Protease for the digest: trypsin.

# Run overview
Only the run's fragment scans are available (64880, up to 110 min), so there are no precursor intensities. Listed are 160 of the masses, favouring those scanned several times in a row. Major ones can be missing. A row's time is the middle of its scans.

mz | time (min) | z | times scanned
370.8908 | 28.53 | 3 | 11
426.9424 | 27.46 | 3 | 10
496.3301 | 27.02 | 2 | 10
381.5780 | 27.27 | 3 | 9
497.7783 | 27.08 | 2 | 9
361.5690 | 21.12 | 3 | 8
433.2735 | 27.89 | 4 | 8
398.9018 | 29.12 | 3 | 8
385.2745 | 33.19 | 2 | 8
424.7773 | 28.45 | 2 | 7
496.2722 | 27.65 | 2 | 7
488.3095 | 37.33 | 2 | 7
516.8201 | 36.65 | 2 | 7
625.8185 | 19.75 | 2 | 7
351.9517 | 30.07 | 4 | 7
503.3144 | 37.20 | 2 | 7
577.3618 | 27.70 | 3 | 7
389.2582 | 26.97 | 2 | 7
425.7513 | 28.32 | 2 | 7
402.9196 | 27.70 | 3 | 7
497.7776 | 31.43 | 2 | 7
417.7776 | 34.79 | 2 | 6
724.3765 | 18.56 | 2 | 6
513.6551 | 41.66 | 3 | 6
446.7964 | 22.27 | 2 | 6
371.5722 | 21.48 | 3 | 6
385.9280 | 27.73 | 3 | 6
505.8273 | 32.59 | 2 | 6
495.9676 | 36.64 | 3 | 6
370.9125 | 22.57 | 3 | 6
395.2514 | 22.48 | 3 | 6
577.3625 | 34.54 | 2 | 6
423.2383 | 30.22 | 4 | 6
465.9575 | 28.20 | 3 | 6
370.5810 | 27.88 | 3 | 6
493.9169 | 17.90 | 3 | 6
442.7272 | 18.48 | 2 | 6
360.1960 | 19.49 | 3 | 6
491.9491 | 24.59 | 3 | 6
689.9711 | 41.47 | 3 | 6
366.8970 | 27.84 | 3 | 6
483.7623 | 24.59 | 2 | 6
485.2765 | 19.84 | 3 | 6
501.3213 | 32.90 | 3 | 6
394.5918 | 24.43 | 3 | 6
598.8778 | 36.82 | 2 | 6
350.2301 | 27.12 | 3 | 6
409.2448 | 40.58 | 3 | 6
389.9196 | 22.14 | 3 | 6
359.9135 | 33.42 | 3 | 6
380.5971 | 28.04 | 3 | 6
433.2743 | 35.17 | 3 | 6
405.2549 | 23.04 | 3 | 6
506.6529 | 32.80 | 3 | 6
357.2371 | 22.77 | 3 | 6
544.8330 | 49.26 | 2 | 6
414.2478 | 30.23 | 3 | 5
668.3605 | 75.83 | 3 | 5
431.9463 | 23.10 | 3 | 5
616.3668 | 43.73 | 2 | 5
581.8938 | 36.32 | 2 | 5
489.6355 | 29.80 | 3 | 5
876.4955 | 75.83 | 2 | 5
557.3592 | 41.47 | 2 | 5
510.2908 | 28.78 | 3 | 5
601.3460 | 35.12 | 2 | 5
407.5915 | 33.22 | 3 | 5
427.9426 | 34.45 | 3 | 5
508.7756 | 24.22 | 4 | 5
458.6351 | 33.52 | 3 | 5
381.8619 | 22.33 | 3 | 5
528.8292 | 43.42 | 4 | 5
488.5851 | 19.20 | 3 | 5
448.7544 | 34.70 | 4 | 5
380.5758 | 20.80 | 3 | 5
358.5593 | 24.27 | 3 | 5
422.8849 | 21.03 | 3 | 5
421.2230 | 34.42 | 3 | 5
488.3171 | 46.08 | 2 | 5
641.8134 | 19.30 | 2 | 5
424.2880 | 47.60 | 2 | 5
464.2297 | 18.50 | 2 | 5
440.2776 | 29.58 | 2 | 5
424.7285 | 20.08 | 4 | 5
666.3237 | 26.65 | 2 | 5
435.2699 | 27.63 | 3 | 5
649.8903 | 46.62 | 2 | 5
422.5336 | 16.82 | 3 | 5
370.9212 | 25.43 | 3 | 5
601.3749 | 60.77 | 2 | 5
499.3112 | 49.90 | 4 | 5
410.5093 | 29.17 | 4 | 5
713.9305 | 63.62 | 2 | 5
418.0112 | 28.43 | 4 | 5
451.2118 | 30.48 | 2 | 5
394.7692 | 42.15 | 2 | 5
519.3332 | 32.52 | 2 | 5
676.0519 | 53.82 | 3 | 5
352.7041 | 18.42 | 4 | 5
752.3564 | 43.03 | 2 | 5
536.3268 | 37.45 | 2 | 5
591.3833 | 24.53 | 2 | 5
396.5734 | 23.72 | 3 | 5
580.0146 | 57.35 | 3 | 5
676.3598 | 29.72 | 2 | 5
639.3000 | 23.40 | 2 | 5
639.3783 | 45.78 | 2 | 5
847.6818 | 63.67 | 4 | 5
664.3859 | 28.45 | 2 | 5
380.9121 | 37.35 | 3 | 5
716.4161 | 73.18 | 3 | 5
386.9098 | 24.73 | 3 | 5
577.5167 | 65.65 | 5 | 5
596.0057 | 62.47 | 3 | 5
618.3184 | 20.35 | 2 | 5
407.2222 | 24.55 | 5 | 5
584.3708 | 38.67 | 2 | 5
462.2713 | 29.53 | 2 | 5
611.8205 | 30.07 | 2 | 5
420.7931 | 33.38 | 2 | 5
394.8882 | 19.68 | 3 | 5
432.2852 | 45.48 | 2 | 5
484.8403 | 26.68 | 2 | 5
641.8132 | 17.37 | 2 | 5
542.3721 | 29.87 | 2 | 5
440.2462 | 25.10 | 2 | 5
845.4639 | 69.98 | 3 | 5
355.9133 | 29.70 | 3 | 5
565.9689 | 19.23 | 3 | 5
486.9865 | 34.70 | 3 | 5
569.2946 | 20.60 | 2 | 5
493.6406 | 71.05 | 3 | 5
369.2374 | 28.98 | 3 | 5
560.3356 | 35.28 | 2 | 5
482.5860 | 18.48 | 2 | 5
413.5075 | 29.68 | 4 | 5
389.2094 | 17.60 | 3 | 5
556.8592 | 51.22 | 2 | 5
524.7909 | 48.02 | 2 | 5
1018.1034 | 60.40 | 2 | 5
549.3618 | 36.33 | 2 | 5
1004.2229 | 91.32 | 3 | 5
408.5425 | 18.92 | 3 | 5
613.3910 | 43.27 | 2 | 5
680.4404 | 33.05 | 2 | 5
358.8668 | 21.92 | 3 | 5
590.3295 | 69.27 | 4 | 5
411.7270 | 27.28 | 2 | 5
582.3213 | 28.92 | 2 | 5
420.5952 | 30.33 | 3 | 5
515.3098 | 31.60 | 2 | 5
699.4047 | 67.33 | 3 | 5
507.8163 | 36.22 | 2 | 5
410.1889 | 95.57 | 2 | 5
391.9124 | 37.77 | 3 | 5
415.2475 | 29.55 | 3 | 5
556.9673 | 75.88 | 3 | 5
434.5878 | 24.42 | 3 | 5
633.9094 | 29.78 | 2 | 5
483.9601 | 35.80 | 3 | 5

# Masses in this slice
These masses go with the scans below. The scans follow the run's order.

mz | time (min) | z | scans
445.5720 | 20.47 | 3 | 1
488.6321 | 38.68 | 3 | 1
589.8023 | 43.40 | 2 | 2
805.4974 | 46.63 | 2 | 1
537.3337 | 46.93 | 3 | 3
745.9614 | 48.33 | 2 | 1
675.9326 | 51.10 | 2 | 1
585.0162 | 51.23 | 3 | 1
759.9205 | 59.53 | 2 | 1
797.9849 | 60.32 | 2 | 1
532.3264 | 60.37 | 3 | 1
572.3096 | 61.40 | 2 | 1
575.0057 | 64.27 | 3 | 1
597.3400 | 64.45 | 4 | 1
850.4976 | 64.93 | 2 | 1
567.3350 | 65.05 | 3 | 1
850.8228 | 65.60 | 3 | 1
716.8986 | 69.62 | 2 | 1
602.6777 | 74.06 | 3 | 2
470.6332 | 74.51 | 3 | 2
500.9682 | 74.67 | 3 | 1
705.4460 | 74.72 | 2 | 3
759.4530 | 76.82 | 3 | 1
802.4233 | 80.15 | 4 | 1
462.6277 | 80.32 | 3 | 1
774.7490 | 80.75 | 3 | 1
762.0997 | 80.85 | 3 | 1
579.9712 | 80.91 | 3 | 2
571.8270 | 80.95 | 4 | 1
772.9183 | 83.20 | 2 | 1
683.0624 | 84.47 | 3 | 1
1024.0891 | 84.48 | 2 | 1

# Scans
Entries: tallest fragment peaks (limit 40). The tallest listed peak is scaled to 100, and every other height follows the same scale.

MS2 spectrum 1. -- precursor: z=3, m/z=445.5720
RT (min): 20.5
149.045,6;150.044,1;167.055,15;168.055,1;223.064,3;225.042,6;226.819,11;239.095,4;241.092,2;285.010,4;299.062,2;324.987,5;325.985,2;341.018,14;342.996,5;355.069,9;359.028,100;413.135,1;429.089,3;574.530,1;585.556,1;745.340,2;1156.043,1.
Call: unknown

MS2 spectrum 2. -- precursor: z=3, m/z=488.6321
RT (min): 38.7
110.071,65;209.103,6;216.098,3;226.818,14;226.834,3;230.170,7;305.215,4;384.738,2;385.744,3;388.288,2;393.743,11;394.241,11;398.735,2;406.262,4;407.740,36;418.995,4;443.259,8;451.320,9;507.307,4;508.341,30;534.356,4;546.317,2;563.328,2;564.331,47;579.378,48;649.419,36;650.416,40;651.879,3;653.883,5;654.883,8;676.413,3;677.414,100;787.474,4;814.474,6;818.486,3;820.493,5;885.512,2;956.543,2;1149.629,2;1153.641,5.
Call: [TMTpro]-TTGLHAAGK[TMTpro] (confidence 99%)
Assigned peaks:
* 110.071 = immonium H
* 209.103 = int HA
* 305.215 = tag ion
* 394.241 = y5^2
* 398.735 = b5-H2O^2
* 406.262 = b1
* 407.740 = b5^2
* 443.259 = b6^2
* 451.320 = y1
* 507.307 = b2
* 508.341 = y2
* 546.317 = b3-H2O
* 564.331 = b3
* 579.378 = y3
* 649.419 = a4
* 650.416 = y4
* 677.414 = b4
* 787.474 = y5
* 814.474 = b5
* 885.512 = b6
* 956.543 = b7

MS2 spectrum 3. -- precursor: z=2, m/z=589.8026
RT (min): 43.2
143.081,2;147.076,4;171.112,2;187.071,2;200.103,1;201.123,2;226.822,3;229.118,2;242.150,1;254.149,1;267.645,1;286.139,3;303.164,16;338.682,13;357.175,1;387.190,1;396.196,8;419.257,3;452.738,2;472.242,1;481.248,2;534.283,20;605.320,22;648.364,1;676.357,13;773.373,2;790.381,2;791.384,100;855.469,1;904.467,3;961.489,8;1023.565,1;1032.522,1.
Call: [TMTpro]-NDAADLGAAG (confidence 99%)
Assigned peaks:
* 143.081 = int AA
* 147.076 = y2
* 171.112 = int LG
* 187.071 = int DA
* 200.103 = y3-H2O
* 201.123 = int DL-CO
* 229.118 = int DL
* 242.150 = int LGA
* 286.139 = int DLG
* 357.175 = int ADLG
* 419.257 = b1
* 534.283 = b2
* 605.320 = b3
* 648.364 = a4
* 676.357 = b4
* 773.373 = b5-H2O
* 791.384 = b5
* 904.467 = b6
* 961.489 = b7
* 1032.522 = b8

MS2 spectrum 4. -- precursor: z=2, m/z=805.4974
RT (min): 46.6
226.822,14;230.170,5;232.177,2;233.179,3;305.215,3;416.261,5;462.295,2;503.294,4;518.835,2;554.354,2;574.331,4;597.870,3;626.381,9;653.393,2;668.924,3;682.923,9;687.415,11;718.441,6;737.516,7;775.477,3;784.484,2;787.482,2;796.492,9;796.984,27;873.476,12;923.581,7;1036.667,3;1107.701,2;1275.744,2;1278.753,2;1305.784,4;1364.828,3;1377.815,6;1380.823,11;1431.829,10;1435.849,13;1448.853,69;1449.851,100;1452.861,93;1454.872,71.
Call: [TMTpro]-K[TMTpro]GEIASGIAR (confidence 99%)
Assigned peaks:
* 305.215 = tag ion
* 416.261 = y4
* 503.294 = y5
* 554.354 = b5^2
* 574.331 = y6
* 597.870 = b6^2
* 626.381 = b7^2
* 682.923 = b8^2
* 687.415 = y7
* 718.441 = b9^2
* 737.516 = b1
* 796.492 = prec-H2O^2
* 796.984 = prec-NH3^2
* 873.476 = y9
* 923.581 = b3
* 1036.667 = b4
* 1107.701 = b5
* 1364.828 = b8

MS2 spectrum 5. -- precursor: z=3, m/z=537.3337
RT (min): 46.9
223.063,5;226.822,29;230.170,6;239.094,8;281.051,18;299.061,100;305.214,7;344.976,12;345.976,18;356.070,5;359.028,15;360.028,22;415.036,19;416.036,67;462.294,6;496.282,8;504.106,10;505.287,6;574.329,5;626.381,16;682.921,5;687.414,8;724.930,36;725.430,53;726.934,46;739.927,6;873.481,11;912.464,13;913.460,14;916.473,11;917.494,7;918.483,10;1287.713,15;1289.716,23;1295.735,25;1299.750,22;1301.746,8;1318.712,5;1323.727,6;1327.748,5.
Same neutral mass as scan 4, at another charge and at about the same time. Recurring here: scan 4's b7^2, b8^2, y6, y7 and y9.
Call: [TMTpro]-K[TMTpro]GEIASGIAR (confidence 90%)
Assigned peaks:
* 305.214 = tag ion
* 462.294 = b3^2
* 574.329 = y6
* 626.381 = b7^2
* 682.921 = b8^2
* 687.414 = y7
* 873.481 = y9

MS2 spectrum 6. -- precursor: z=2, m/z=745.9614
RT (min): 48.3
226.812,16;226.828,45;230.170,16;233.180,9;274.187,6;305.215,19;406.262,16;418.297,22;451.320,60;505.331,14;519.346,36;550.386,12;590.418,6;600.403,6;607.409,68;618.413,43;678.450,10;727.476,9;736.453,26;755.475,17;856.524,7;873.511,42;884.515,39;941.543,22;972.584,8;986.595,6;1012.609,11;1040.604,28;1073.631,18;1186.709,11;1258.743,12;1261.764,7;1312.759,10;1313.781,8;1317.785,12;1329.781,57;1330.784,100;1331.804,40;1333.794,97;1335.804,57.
Call: [TMTpro]-LTVHEGVK[TMTpro] (confidence 99%)
Assigned peaks:
* 305.215 = tag ion
* 418.297 = b1
* 451.320 = y1
* 519.346 = b2
* 550.386 = y2
* 590.418 = a3
* 600.403 = b3-H2O
* 607.409 = y3
* 618.413 = b3
* 727.476 = a4
* 736.453 = y4
* 755.475 = b4
* 856.524 = a5
* 873.511 = y5
* 884.515 = b5
* 941.543 = b6
* 972.584 = y6
* 1012.609 = a7
* 1040.604 = b7
* 1073.631 = y7

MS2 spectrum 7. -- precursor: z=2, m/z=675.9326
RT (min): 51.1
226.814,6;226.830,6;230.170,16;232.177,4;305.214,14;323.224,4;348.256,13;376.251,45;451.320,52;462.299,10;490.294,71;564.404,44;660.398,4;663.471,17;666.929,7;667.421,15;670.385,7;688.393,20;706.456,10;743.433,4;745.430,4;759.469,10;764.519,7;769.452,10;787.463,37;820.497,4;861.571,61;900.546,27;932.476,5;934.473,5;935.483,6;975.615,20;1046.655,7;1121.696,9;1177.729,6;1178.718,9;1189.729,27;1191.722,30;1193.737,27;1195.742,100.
Call: [TMTpro]-ANPTVIK[TMTpro] (confidence 99%)
Assigned peaks:
* 305.214 = tag ion
* 348.256 = a1
* 376.251 = b1
* 451.320 = y1
* 462.299 = a2
* 490.294 = b2
* 564.404 = y2
* 660.398 = a4
* 663.471 = y3
* 666.929 = prec-H2O^2
* 667.421 = prec-NH3^2
* 670.385 = b4-H2O
* 688.393 = b4
* 759.469 = a5
* 764.519 = y4
* 769.452 = b5-H2O
* 787.463 = b5
* 861.571 = y5
* 900.546 = b6
* 975.615 = y6

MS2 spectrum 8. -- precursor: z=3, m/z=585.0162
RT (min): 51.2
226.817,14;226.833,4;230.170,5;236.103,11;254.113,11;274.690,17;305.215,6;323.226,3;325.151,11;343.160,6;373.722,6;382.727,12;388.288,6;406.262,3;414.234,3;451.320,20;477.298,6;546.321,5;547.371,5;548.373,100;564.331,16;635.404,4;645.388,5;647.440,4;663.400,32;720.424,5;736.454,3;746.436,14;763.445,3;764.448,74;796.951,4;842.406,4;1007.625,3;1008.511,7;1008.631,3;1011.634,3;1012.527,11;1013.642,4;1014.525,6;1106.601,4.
Call: [TMTpro]-TASVTPSSAVPK[TMTpro] (confidence 99%)
Assigned peaks:
* 274.690 = y2^2
* 305.215 = tag ion
* 343.160 = int PSSA
* 406.262 = b1
* 451.320 = y1
* 477.298 = b2
* 546.321 = b3-H2O
* 548.373 = y2
* 564.331 = b3
* 635.404 = a4
* 645.388 = b4-H2O
* 647.440 = y3
* 663.400 = b4
* 736.454 = a5
* 746.436 = b5-H2O
* 764.448 = b5
* 1106.601 = b9

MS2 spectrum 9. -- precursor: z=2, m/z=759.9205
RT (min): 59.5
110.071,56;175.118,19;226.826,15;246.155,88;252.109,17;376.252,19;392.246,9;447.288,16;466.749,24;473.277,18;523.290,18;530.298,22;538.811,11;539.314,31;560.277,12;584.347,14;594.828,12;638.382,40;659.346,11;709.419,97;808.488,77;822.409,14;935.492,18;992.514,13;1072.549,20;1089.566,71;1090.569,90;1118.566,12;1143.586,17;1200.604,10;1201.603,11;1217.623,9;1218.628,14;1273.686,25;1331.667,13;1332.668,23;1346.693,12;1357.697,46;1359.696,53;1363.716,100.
Call: [TMTpro]-AAHSFNLLDAR (confidence 99%)
Assigned peaks:
* 110.071 = immonium H
* 175.118 = y1
* 246.155 = y2
* 376.252 = b1
* 447.288 = b2
* 466.749 = b6^2
* 523.290 = b7^2
* 584.347 = b3
* 935.492 = y8
* 1072.549 = y9
* 1143.586 = y10
* 1273.686 = b9

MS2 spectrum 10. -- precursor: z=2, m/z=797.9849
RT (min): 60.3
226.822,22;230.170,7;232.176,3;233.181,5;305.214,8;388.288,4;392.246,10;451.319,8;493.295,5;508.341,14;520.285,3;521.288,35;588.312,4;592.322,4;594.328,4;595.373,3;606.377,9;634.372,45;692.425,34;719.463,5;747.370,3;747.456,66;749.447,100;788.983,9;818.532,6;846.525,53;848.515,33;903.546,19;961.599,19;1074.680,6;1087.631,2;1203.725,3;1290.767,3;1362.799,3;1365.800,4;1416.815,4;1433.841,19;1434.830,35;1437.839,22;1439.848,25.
Call: [TMTpro]-SEILVGPSGK[TMTpro] (confidence 99%)
Assigned peaks:
* 305.214 = tag ion
* 392.246 = b1
* 451.319 = y1
* 493.295 = a2
* 508.341 = y2
* 521.288 = b2
* 595.373 = y3
* 606.377 = a3
* 634.372 = b3
* 692.425 = y4
* 719.463 = a4
* 747.456 = b4
* 749.447 = y5
* 788.983 = prec-H2O^2
* 818.532 = a5
* 846.525 = b5
* 848.515 = y6
* 903.546 = b6
* 961.599 = y7
* 1074.680 = y8
* 1087.631 = b8
* 1203.725 = y9

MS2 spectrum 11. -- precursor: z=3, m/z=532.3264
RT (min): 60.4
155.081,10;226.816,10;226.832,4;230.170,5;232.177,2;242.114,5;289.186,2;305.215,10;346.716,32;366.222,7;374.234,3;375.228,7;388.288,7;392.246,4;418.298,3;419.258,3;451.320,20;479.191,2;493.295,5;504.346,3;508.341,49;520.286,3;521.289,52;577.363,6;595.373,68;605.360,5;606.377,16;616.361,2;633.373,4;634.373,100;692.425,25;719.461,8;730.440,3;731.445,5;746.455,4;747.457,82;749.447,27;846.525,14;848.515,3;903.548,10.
The same neutral mass as scan 10, in a different charge state and at about the same time. Recurring here: that scan's b5, b6, y1, y2, y3, y4, y5 and y6.
Call: [TMTpro]-SEILVGPSGK[TMTpro] (confidence 99%)
Assigned peaks:
* 155.081 = int GP
* 242.114 = int GPS
* 289.186 = y3-H2O^2
* 305.215 = tag ion
* 346.716 = y4^2
* 366.222 = y5-H2O^2
* 375.228 = y5^2
* 392.246 = b1
* 451.320 = y1
* 493.295 = a2
* 508.341 = y2
* 521.289 = b2
* 577.363 = y3-H2O
* 595.373 = y3
* 606.377 = a3
* 616.361 = b3-H2O
* 634.373 = b3
* 692.425 = y4
* 719.461 = a4
* 747.457 = b4
* 749.447 = y5
* 846.525 = b5
* 848.515 = y6
* 903.548 = b6

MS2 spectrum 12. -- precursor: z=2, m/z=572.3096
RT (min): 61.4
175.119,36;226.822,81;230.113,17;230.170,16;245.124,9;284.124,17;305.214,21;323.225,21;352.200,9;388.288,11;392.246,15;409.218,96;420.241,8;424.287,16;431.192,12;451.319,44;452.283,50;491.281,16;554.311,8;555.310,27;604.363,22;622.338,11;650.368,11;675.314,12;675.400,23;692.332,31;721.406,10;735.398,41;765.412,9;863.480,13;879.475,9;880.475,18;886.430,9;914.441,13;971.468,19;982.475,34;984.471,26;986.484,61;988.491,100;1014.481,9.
Call: not identified

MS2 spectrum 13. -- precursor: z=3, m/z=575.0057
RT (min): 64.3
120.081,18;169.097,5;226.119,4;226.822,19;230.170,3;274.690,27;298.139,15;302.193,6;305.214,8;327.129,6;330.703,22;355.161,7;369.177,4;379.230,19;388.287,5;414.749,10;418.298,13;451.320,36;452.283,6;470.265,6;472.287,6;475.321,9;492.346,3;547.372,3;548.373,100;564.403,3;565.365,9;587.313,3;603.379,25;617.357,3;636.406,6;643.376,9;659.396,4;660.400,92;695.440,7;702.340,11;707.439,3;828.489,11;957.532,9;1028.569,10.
Call: [TMTpro]-IGQGPAEAFPK[TMTpro] (confidence 99%)
Assigned peaks:
* 120.081 = immonium F
* 169.097 = int PA
* 226.119 = int GPA
* 274.690 = y2^2
* 298.139 = int PAE
* 305.214 = tag ion
* 355.161 = int GPAE
* 369.177 = int PAEA
* 418.298 = b1
* 451.320 = y1
* 475.321 = b2
* 548.373 = y2
* 603.379 = b3
* 643.376 = b4-NH3
* 660.400 = b4
* 695.440 = y3
* 828.489 = b6
* 957.532 = b7
* 1028.569 = b8

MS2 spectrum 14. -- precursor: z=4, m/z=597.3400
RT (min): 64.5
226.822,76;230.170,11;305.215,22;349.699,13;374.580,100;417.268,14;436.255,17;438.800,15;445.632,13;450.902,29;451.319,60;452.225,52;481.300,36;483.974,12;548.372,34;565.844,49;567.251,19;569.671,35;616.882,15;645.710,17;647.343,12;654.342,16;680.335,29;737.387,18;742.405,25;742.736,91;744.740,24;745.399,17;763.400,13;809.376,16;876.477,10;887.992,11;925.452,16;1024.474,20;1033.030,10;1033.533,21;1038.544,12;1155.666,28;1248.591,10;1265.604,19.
Call: [TMTpro]-RK[TMTpro]IDQLSQELDNYR (confidence 85%); another sequence or form (confidence 15%)
Assigned peaks:
* 305.215 = tag ion
* 374.580 = b4^3
* 417.268 = b5^3
* 438.800 = b2-NH3^2
* 452.225 = y3
* 483.974 = b7^3
* 567.251 = y4
* 569.671 = b9^3
* 616.882 = b5-NH3^2
* 645.710 = b11^3
* 680.335 = y5
* 809.376 = y6
* 1024.474 = y8
* 1248.591 = y10-NH3
* 1265.604 = y10

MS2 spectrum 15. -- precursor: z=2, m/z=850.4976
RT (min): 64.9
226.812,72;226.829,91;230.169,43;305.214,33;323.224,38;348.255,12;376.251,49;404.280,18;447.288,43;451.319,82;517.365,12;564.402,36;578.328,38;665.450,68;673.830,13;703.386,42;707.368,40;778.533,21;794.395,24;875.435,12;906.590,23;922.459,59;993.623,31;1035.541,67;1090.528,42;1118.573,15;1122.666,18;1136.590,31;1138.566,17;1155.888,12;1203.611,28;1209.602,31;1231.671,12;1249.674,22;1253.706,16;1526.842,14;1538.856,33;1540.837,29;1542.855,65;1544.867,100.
Call: [TMTpro]-AAMESGAITLK[TMTpro] (confidence 99%)
Assigned peaks:
* 305.214 = tag ion
* 348.255 = a1
* 376.251 = b1
* 447.288 = b2
* 451.319 = y1
* 564.402 = y2
* 578.328 = b3
* 665.450 = y3
* 707.368 = b4
* 778.533 = y4
* 794.395 = b5
* 906.590 = y6
* 922.459 = b7
* 993.623 = y7
* 1035.541 = b8
* 1118.573 = b9-H2O
* 1122.666 = y8
* 1136.590 = b9
* 1231.671 = b10-H2O
* 1249.674 = b10
* 1253.706 = y9

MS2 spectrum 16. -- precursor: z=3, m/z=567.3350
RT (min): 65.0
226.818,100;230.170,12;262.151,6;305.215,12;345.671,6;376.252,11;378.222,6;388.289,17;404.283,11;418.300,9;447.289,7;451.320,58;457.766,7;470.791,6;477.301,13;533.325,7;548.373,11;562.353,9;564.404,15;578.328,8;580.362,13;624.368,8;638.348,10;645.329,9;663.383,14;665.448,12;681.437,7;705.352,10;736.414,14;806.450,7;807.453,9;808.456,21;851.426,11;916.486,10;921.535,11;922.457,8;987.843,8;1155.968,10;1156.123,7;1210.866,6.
Same neutral mass as scan 15, at another charge and at about the same time. Recurring here: that scan's b1, b2, b3, b7, y1, y2 and y3.
Call: [TMTpro]-AAMESGAITLK[TMTpro] (confidence 99%)
Assigned peaks:
* 305.215 = tag ion
* 376.252 = b1
* 447.289 = b2
* 451.320 = y1
* 564.404 = y2
* 578.328 = b3
* 665.448 = y3
* 851.426 = b6
* 922.457 = b7

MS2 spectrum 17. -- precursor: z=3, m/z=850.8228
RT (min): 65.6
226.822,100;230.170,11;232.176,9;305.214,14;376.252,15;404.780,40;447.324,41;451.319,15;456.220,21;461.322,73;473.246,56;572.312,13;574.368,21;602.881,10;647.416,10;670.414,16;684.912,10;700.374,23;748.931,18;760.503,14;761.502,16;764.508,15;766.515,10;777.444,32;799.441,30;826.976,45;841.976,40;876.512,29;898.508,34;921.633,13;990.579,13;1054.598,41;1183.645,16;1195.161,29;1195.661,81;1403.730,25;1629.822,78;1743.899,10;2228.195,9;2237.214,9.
Call: [TMTpro]-AK[TMTpro]IPEGYEGVVVQVPNSR (confidence 99%)
Assigned peaks:
* 305.214 = tag ion
* 376.252 = b1
* 404.780 = b2^2
* 456.220 = y4-NH3
* 461.322 = b3^2
* 473.246 = y4
* 572.312 = y5
* 574.368 = b5^2
* 602.881 = b6^2
* 700.374 = y6
* 748.931 = b8^2
* 777.444 = b9^2
* 799.441 = y7
* 826.976 = b10^2
* 876.512 = b11^2
* 898.508 = y8
* 921.633 = b3
* 1054.598 = y10
* 1183.645 = y11
* 1403.730 = y13
* 1629.822 = y15

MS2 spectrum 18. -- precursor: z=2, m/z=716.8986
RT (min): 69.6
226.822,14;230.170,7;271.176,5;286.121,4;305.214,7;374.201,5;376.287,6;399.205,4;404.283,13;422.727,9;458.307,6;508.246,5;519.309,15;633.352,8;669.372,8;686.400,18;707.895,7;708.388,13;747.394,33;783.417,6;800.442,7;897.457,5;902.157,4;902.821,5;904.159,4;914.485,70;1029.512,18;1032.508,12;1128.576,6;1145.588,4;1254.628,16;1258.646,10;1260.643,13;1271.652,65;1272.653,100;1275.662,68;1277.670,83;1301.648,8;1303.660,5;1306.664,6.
Call: [TMTpro]-VDNNPMGLLR (confidence 99%)
Assigned peaks:
* 271.176 = y2-NH3
* 286.121 = int PMG
* 305.214 = tag ion
* 376.287 = a1
* 399.205 = int PMGL
* 404.283 = b1
* 458.307 = y4
* 519.309 = b2
* 633.352 = b3
* 669.372 = y6-NH3
* 686.400 = y6
* 707.895 = prec-H2O^2
* 708.388 = prec-NH3^2
* 747.394 = b4
* 783.417 = y7-NH3
* 800.442 = y7
* 897.457 = y8-NH3
* 914.485 = y8
* 1029.512 = y9
* 1032.508 = b7
* 1128.576 = b8-NH3
* 1145.588 = b8

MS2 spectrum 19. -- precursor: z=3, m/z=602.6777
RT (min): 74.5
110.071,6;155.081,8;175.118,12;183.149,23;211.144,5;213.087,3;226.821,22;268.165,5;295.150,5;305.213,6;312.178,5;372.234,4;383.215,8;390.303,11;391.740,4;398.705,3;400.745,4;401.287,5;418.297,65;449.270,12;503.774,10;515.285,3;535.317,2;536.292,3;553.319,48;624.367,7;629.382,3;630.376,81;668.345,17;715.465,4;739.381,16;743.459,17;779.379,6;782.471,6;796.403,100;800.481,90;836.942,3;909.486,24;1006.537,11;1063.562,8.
Call: [TMTpro]-LPDLGPIGAN[Deamidated]GLAHR (confidence 99%)
Assigned peaks:
* 110.071 = immonium H
* 155.081 = int GP
* 175.118 = y1
* 183.149 = int PI-CO
* 211.144 = int PI
* 213.087 = int PD
* 268.165 = int LGP
* 295.150 = y2-NH3
* 305.213 = tag ion
* 312.178 = y2
* 383.215 = y3
* 390.303 = a1
* 398.705 = y8^2
* 418.297 = b1
* 503.774 = y10^2
* 536.292 = y5-NH3
* 553.319 = y5
* 630.376 = b3
* 668.345 = y6
* 715.465 = a4
* 739.381 = y7
* 743.459 = b4
* 779.379 = y8-NH3
* 782.471 = b5-H2O
* 796.403 = y8
* 800.481 = b5
* 909.486 = y9
* 1006.537 = y10
* 1063.562 = y11

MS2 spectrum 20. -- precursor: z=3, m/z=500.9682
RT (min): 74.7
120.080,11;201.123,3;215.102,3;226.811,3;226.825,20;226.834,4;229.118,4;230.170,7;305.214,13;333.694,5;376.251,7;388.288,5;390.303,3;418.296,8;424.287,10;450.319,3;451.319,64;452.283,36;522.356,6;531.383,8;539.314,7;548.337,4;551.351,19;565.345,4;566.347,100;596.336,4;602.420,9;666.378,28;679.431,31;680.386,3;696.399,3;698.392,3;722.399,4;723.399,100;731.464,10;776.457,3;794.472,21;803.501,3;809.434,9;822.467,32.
Call: [TMTpro]-FVN[Deamidated]GVLDK[TMTpro] (confidence 99%)
Assigned peaks:
* 120.080 = immonium F
* 201.123 = int LD-CO
* 215.102 = int VN[Deamidated]
* 229.118 = int LD
* 305.214 = tag ion
* 424.287 = a1
* 451.319 = y1
* 452.283 = b1
* 548.337 = y2-H2O
* 551.351 = b2
* 566.347 = y2
* 666.378 = b3
* 679.431 = y3
* 723.399 = b4
* 794.472 = a5
* 822.467 = b5

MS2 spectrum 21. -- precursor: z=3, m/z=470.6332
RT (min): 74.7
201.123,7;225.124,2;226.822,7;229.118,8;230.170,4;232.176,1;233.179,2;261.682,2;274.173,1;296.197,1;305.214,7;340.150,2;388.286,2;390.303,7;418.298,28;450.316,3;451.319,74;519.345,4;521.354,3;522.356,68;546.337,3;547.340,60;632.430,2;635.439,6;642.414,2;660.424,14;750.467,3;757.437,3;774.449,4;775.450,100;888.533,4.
Call: [TMTpro]-IELDLAK[TMTpro] (confidence 90%); [TMTpro]-IELDIAK[TMTpro] (confidence 5%)
Assigned peaks (first sequence):
* 201.123 = int LD-CO
* 229.118 = int LD
* 261.682 = y2^2
* 305.214 = tag ion
* 390.303 = a1
* 418.298 = b1
* 451.319 = y1
* 519.345 = a2
* 522.356 = y2
* 547.340 = b2
* 632.430 = a3
* 635.439 = y3
* 642.414 = b3-H2O
* 660.424 = b3
* 750.467 = y4
* 757.437 = b4-H2O
* 775.450 = b4
* 888.533 = b5

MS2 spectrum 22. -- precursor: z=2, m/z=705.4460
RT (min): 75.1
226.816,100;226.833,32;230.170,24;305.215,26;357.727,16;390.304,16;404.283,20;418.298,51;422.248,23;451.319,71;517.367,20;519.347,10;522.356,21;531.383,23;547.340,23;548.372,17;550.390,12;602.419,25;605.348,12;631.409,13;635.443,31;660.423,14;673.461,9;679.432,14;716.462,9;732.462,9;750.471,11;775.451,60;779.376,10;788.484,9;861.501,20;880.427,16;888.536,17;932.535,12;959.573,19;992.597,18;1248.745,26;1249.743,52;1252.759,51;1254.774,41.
The same neutral mass as scan 21, at another charge and at about the same time. Shared peaks include scan 21's b2, b3, b4, b5, y1, y2, y3 and y4.
Call: [TMTpro]-IELDLAK[TMTpro] (confidence 90%); [TMTpro]-IELDIAK[TMTpro] (confidence 5%)
Assigned peaks (first sequence):
* 305.215 = tag ion
* 390.304 = a1
* 418.298 = b1
* 451.319 = y1
* 519.347 = a2
* 522.356 = y2
* 547.340 = b2
* 635.443 = y3
* 660.423 = b3
* 732.462 = y4-H2O
* 750.471 = y4
* 775.451 = b4
* 888.536 = b5
* 959.573 = b6
* 992.597 = y6

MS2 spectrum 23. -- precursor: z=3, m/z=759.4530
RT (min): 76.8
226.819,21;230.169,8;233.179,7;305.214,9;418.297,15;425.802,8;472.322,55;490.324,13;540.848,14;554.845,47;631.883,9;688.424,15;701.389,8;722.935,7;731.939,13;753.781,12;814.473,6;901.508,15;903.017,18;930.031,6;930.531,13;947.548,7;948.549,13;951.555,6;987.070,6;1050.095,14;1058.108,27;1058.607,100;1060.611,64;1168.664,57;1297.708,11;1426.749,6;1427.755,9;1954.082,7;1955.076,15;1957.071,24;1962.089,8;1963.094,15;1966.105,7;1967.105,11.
Call: [TMTpro]-LK[TMTpro]EEPGLSINDLALR (confidence 99%)
Assigned peaks:
* 305.214 = tag ion
* 418.297 = b1
* 425.802 = b2^2
* 472.322 = y4
* 490.324 = b3^2
* 554.845 = b4^2
* 631.883 = b6^2
* 688.424 = b7^2
* 701.389 = y6
* 722.935 = b8-H2O^2
* 731.939 = b8^2
* 753.781 = prec-NH3^3
* 814.473 = y7
* 901.508 = y8
* 903.017 = b11^2
* 930.031 = y14^2
* 1168.664 = y11
* 1297.708 = y12
* 1426.749 = y13
* 1427.755 = y13 isotope

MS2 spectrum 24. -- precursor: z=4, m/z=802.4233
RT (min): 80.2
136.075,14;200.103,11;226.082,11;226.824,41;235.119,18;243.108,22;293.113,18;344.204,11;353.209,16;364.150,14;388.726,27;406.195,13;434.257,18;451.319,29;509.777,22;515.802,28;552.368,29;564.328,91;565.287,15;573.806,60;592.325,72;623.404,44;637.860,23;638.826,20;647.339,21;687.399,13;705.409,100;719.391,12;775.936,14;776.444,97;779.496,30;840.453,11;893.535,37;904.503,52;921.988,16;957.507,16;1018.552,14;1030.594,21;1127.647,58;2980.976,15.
Call: [TMTpro]-EGTLAQNQFAYELYFPHNGVATK[TMTpro] (confidence 99%)
Assigned peaks:
* 136.075 = immonium Y
* 200.103 = int AQ
* 235.119 = int PH
* 243.108 = int QN
* 293.113 = int YE
* 344.204 = y7^3
* 364.150 = int AYE
* 406.195 = int YEL
* 434.257 = b1
* 451.319 = y1
* 515.802 = y7^2
* 552.368 = y2
* 564.328 = y8^2
* 592.325 = b3
* 623.404 = y3
* 637.860 = y9^2
* 687.399 = b4-H2O
* 705.409 = b4
* 719.391 = y10^2
* 775.936 = y11^2
* 776.444 = b5
* 779.496 = y5
* 840.453 = y12^2
* 893.535 = y6
* 904.503 = b6
* 921.988 = y13^2
* 957.507 = y14^2
* 1018.552 = b7
* 1030.594 = y7
* 1127.647 = y8

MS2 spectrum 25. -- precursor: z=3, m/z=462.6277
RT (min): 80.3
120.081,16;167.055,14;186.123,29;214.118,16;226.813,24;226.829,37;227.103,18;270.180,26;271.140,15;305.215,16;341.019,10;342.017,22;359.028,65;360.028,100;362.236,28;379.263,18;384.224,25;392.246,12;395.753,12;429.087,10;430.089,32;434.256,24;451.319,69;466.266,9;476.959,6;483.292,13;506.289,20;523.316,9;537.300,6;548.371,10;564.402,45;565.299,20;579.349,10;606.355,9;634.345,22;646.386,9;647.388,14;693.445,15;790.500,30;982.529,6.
Call: NVGLVLPELK[TMTpro] (confidence 99%)
Assigned peaks:
* 186.123 = a2
* 214.118 = b2
* 270.180 = int VGL
* 271.140 = b3
* 305.215 = tag ion
* 384.224 = b4
* 395.753 = y4^2
* 451.319 = y1
* 466.266 = b5-NH3
* 483.292 = b5
* 564.402 = y2
* 579.349 = b6-NH3
* 693.445 = y3
* 790.500 = y4

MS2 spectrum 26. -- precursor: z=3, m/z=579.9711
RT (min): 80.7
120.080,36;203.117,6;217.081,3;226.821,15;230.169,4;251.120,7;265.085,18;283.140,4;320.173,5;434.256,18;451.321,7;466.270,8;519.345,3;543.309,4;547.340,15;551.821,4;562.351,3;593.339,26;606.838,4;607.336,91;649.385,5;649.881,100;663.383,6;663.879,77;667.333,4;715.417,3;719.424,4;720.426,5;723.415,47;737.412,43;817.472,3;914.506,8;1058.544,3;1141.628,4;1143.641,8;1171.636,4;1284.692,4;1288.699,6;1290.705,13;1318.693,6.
Call: [TMTpro]-EIPMRPGQLFMD (confidence 99%)
Assigned peaks:
* 120.080 = immonium F
* 265.085 = y2
* 283.140 = int PGQ
* 434.256 = b1
* 466.270 = b5^2
* 519.345 = a2
* 543.309 = b7^2
* 547.340 = b2
* 607.336 = b8^2
* 663.879 = b9^2
* 667.333 = int PMRPGQ
* 737.412 = b10^2
* 914.506 = b5-NH3

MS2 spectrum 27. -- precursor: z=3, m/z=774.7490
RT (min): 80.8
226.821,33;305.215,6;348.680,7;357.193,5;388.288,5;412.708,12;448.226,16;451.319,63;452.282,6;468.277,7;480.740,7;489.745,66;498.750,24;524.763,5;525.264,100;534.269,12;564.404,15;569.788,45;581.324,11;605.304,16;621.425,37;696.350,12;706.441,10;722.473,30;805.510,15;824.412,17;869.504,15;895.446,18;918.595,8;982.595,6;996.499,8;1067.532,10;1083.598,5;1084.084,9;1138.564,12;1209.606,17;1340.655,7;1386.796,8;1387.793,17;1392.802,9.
Call: [TMTpro]-FEDQATAAAMLM[Oxidation]TGIK[TMTpro] (confidence 99%)
Assigned peaks:
* 305.215 = tag ion
* 451.319 = y1
* 452.282 = b1
* 564.404 = y2
* 581.324 = b2
* 621.425 = y3
* 696.350 = b3
* 722.473 = y4
* 805.510 = y5-CH4SO
* 824.412 = b4
* 869.504 = y5
* 895.446 = b5
* 918.595 = y6-CH4SO
* 982.595 = y6
* 996.499 = b6
* 1067.532 = b7
* 1138.564 = b8
* 1209.606 = b9
* 1340.655 = b10

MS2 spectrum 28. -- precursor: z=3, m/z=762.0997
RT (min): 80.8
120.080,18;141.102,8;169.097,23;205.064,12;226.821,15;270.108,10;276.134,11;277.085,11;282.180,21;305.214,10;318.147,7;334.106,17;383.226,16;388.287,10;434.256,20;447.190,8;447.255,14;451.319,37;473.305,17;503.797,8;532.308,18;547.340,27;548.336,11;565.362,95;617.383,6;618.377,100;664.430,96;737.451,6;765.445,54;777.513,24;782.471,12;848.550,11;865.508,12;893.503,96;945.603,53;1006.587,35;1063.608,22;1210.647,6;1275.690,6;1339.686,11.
Call: [TMTpro]-ELAFQIGM[Oxidation]EPAIVNK[TMTpro] (confidence 99%)
Assigned peaks:
* 120.080 = immonium F
* 141.102 = int PA-CO
* 169.097 = int PA
* 205.064 = int GM[Oxidation]
* 276.134 = int FQ
* 277.085 = int M[Oxidation]E
* 282.180 = int PAI
* 305.214 = tag ion
* 318.147 = int IGM[Oxidation]
* 334.106 = int GM[Oxidation]E
* 434.256 = b1
* 447.190 = int IGM[Oxidation]E
* 451.319 = y1
* 473.305 = y6^2
* 547.340 = b2
* 548.336 = y2-NH3
* 565.362 = y2
* 618.377 = b3
* 664.430 = y3
* 737.451 = a4
* 765.445 = b4
* 777.513 = y4
* 848.550 = y5
* 865.508 = a5
* 893.503 = b5
* 945.603 = y6
* 1006.587 = b6
* 1063.608 = b7
* 1210.647 = b8
* 1275.690 = b9-CH4SO
* 1339.686 = b9

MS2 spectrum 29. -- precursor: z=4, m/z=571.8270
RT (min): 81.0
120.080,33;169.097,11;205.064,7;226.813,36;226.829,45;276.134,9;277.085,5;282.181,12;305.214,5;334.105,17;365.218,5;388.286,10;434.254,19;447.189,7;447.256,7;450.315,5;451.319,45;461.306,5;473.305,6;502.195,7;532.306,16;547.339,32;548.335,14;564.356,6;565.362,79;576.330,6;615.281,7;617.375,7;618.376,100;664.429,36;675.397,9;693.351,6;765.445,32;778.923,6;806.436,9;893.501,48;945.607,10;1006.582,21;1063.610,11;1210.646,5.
The same neutral mass as scan 28, in a different charge state and at about the same time. Recurring here: that scan's b6, b7, b8, y1, y2, y3, y6 and y6^2.
Call: [TMTpro]-ELAFQIGM[Oxidation]EPAIVNK[TMTpro] (confidence 99%)
Assigned peaks:
* 120.080 = immonium F
* 169.097 = int PA
* 205.064 = int GM[Oxidation]
* 276.134 = int FQ
* 277.085 = int M[Oxidation]E
* 282.181 = int PAI
* 305.214 = tag ion
* 334.105 = int GM[Oxidation]E
* 434.254 = b1
* 447.189 = int IGM[Oxidation]E
* 451.319 = y1
* 473.305 = y6^2
* 547.339 = b2
* 548.335 = y2-NH3
* 565.362 = y2
* 618.376 = b3
* 664.429 = y3
* 765.445 = b4
* 893.501 = b5
* 945.607 = y6
* 1006.582 = b6
* 1063.610 = b7
* 1210.646 = b8

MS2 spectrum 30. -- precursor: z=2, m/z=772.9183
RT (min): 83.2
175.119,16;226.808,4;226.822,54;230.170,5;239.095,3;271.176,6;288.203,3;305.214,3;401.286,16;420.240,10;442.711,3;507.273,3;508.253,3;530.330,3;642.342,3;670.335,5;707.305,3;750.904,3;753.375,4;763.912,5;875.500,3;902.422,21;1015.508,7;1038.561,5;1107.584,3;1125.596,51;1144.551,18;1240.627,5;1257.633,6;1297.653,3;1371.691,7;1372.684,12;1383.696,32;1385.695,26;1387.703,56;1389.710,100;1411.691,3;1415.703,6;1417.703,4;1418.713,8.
Call: [TMTpro]-DSYTMLEILR (confidence 99%)
Assigned peaks:
* 175.119 = y1
* 271.176 = y2-NH3
* 288.203 = y2
* 305.214 = tag ion
* 401.286 = y3
* 420.240 = b1
* 507.273 = b2
* 530.330 = y4
* 642.342 = a3
* 670.335 = b3
* 753.375 = b4-H2O
* 763.912 = prec-H2O^2
* 875.500 = y7
* 902.422 = b5
* 1015.508 = b6
* 1038.561 = y8
* 1107.584 = y9-H2O
* 1125.596 = y9
* 1144.551 = b7
* 1257.633 = b8

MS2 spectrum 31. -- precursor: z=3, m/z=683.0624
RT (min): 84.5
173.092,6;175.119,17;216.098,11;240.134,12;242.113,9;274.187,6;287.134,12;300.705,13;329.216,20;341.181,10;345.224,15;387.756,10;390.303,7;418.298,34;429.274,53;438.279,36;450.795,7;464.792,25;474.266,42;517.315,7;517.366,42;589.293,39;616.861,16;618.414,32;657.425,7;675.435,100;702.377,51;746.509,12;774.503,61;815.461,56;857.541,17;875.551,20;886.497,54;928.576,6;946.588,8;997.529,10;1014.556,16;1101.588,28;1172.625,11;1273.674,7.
Call: [TMTpro]-IVTGVTASQALLDEAVR (confidence 99%)
Assigned peaks:
* 173.092 = int TA
* 175.119 = y1
* 216.098 = int SQ
* 274.187 = y2
* 287.134 = int ASQ
* 345.224 = y3
* 390.303 = a1
* 418.298 = b1
* 474.266 = y4
* 517.366 = b2
* 589.293 = y5
* 618.414 = b3
* 657.425 = b4-H2O
* 675.435 = b4
* 702.377 = y6
* 746.509 = a5
* 774.503 = b5
* 815.461 = y7
* 857.541 = b6-H2O
* 875.551 = b6
* 886.497 = y8
* 928.576 = b7-H2O
* 946.588 = b7
* 997.529 = y9-NH3
* 1014.556 = y9
* 1101.588 = y10
* 1172.625 = y11
* 1273.674 = y12

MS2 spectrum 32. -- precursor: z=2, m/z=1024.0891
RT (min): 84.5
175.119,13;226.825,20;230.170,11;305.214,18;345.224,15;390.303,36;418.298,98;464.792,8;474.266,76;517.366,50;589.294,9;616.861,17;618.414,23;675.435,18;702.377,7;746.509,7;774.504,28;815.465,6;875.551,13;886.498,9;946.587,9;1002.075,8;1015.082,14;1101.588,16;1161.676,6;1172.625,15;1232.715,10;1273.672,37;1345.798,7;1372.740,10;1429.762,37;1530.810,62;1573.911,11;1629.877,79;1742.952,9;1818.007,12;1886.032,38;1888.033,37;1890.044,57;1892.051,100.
Same neutral mass as scan 31, at another charge and at about the same time. The peaks in common include scan 31's y4, y5, y6, y7, y8, y10, y11 and y12.
Call: [TMTpro]-IVTGVTASQALLDEAVR (confidence 99%)
Assigned peaks:
* 175.119 = y1
* 305.214 = tag ion
* 345.224 = y3
* 390.303 = a1
* 418.298 = b1
* 474.266 = y4
* 517.366 = b2
* 589.294 = y5
* 618.414 = b3
* 675.435 = b4
* 702.377 = y6
* 746.509 = a5
* 774.504 = b5
* 815.465 = y7
* 875.551 = b6
* 886.498 = y8
* 946.587 = b7
* 1015.082 = prec-H2O^2
* 1101.588 = y10
* 1161.676 = b9
* 1172.625 = y11
* 1232.715 = b10
* 1273.672 = y12
* 1345.798 = b11
* 1372.740 = y13
* 1429.762 = y14
* 1530.810 = y15
* 1573.911 = b13
* 1629.877 = y16

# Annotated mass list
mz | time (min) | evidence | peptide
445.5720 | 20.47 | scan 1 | unknown
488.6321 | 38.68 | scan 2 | [TMTpro]-TTGLHAAGK[TMTpro]
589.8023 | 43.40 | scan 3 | [TMTpro]-NDAADLGAAG
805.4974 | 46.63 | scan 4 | [TMTpro]-K[TMTpro]GEIASGIAR
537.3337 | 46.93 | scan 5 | [TMTpro]-K[TMTpro]GEIASGIAR
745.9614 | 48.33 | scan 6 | [TMTpro]-LTVHEGVK[TMTpro]
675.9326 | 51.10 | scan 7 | [TMTpro]-ANPTVIK[TMTpro]
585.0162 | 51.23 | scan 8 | [TMTpro]-TASVTPSSAVPK[TMTpro]
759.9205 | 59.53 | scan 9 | [TMTpro]-AAHSFNLLDAR
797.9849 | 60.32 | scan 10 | [TMTpro]-SEILVGPSGK[TMTpro]
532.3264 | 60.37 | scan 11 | [TMTpro]-SEILVGPSGK[TMTpro]
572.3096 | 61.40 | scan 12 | unknown
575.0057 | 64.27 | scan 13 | [TMTpro]-IGQGPAEAFPK[TMTpro]
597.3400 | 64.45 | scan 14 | [TMTpro]-RK[TMTpro]IDQLSQELDNYR
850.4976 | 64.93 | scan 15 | [TMTpro]-AAMESGAITLK[TMTpro]
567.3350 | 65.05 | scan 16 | [TMTpro]-AAMESGAITLK[TMTpro]
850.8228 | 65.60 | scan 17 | [TMTpro]-AK[TMTpro]IPEGYEGVVVQVPNSR
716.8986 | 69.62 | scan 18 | [TMTpro]-VDNNPMGLLR
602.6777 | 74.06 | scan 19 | [TMTpro]-LPDLGPIGAN[Deamidated]GLAHR
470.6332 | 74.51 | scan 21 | [TMTpro]-IELDLAK[TMTpro]
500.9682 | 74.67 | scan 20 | [TMTpro]-FVN[Deamidated]GVLDK[TMTpro]
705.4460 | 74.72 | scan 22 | [TMTpro]-IELDLAK[TMTpro]
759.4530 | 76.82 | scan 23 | [TMTpro]-LK[TMTpro]EEPGLSINDLALR
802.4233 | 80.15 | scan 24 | [TMTpro]-EGTLAQNQFAYELYFPHNGVATK[TMTpro]
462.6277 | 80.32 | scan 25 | NVGLVLPELK[TMTpro]
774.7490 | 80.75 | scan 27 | [TMTpro]-FEDQATAAAMLM[Oxidation]TGIK[TMTpro]
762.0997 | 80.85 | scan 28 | [TMTpro]-ELAFQIGM[Oxidation]EPAIVNK[TMTpro]
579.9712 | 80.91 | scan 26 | [TMTpro]-EIPMRPGQLFMD
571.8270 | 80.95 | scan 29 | [TMTpro]-ELAFQIGM[Oxidation]EPAIVNK[TMTpro]
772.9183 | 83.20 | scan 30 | [TMTpro]-DSYTMLEILR
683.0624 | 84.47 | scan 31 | [TMTpro]-IVTGVTASQALLDEAVR
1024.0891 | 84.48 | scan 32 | [TMTpro]-IVTGVTASQALLDEAVR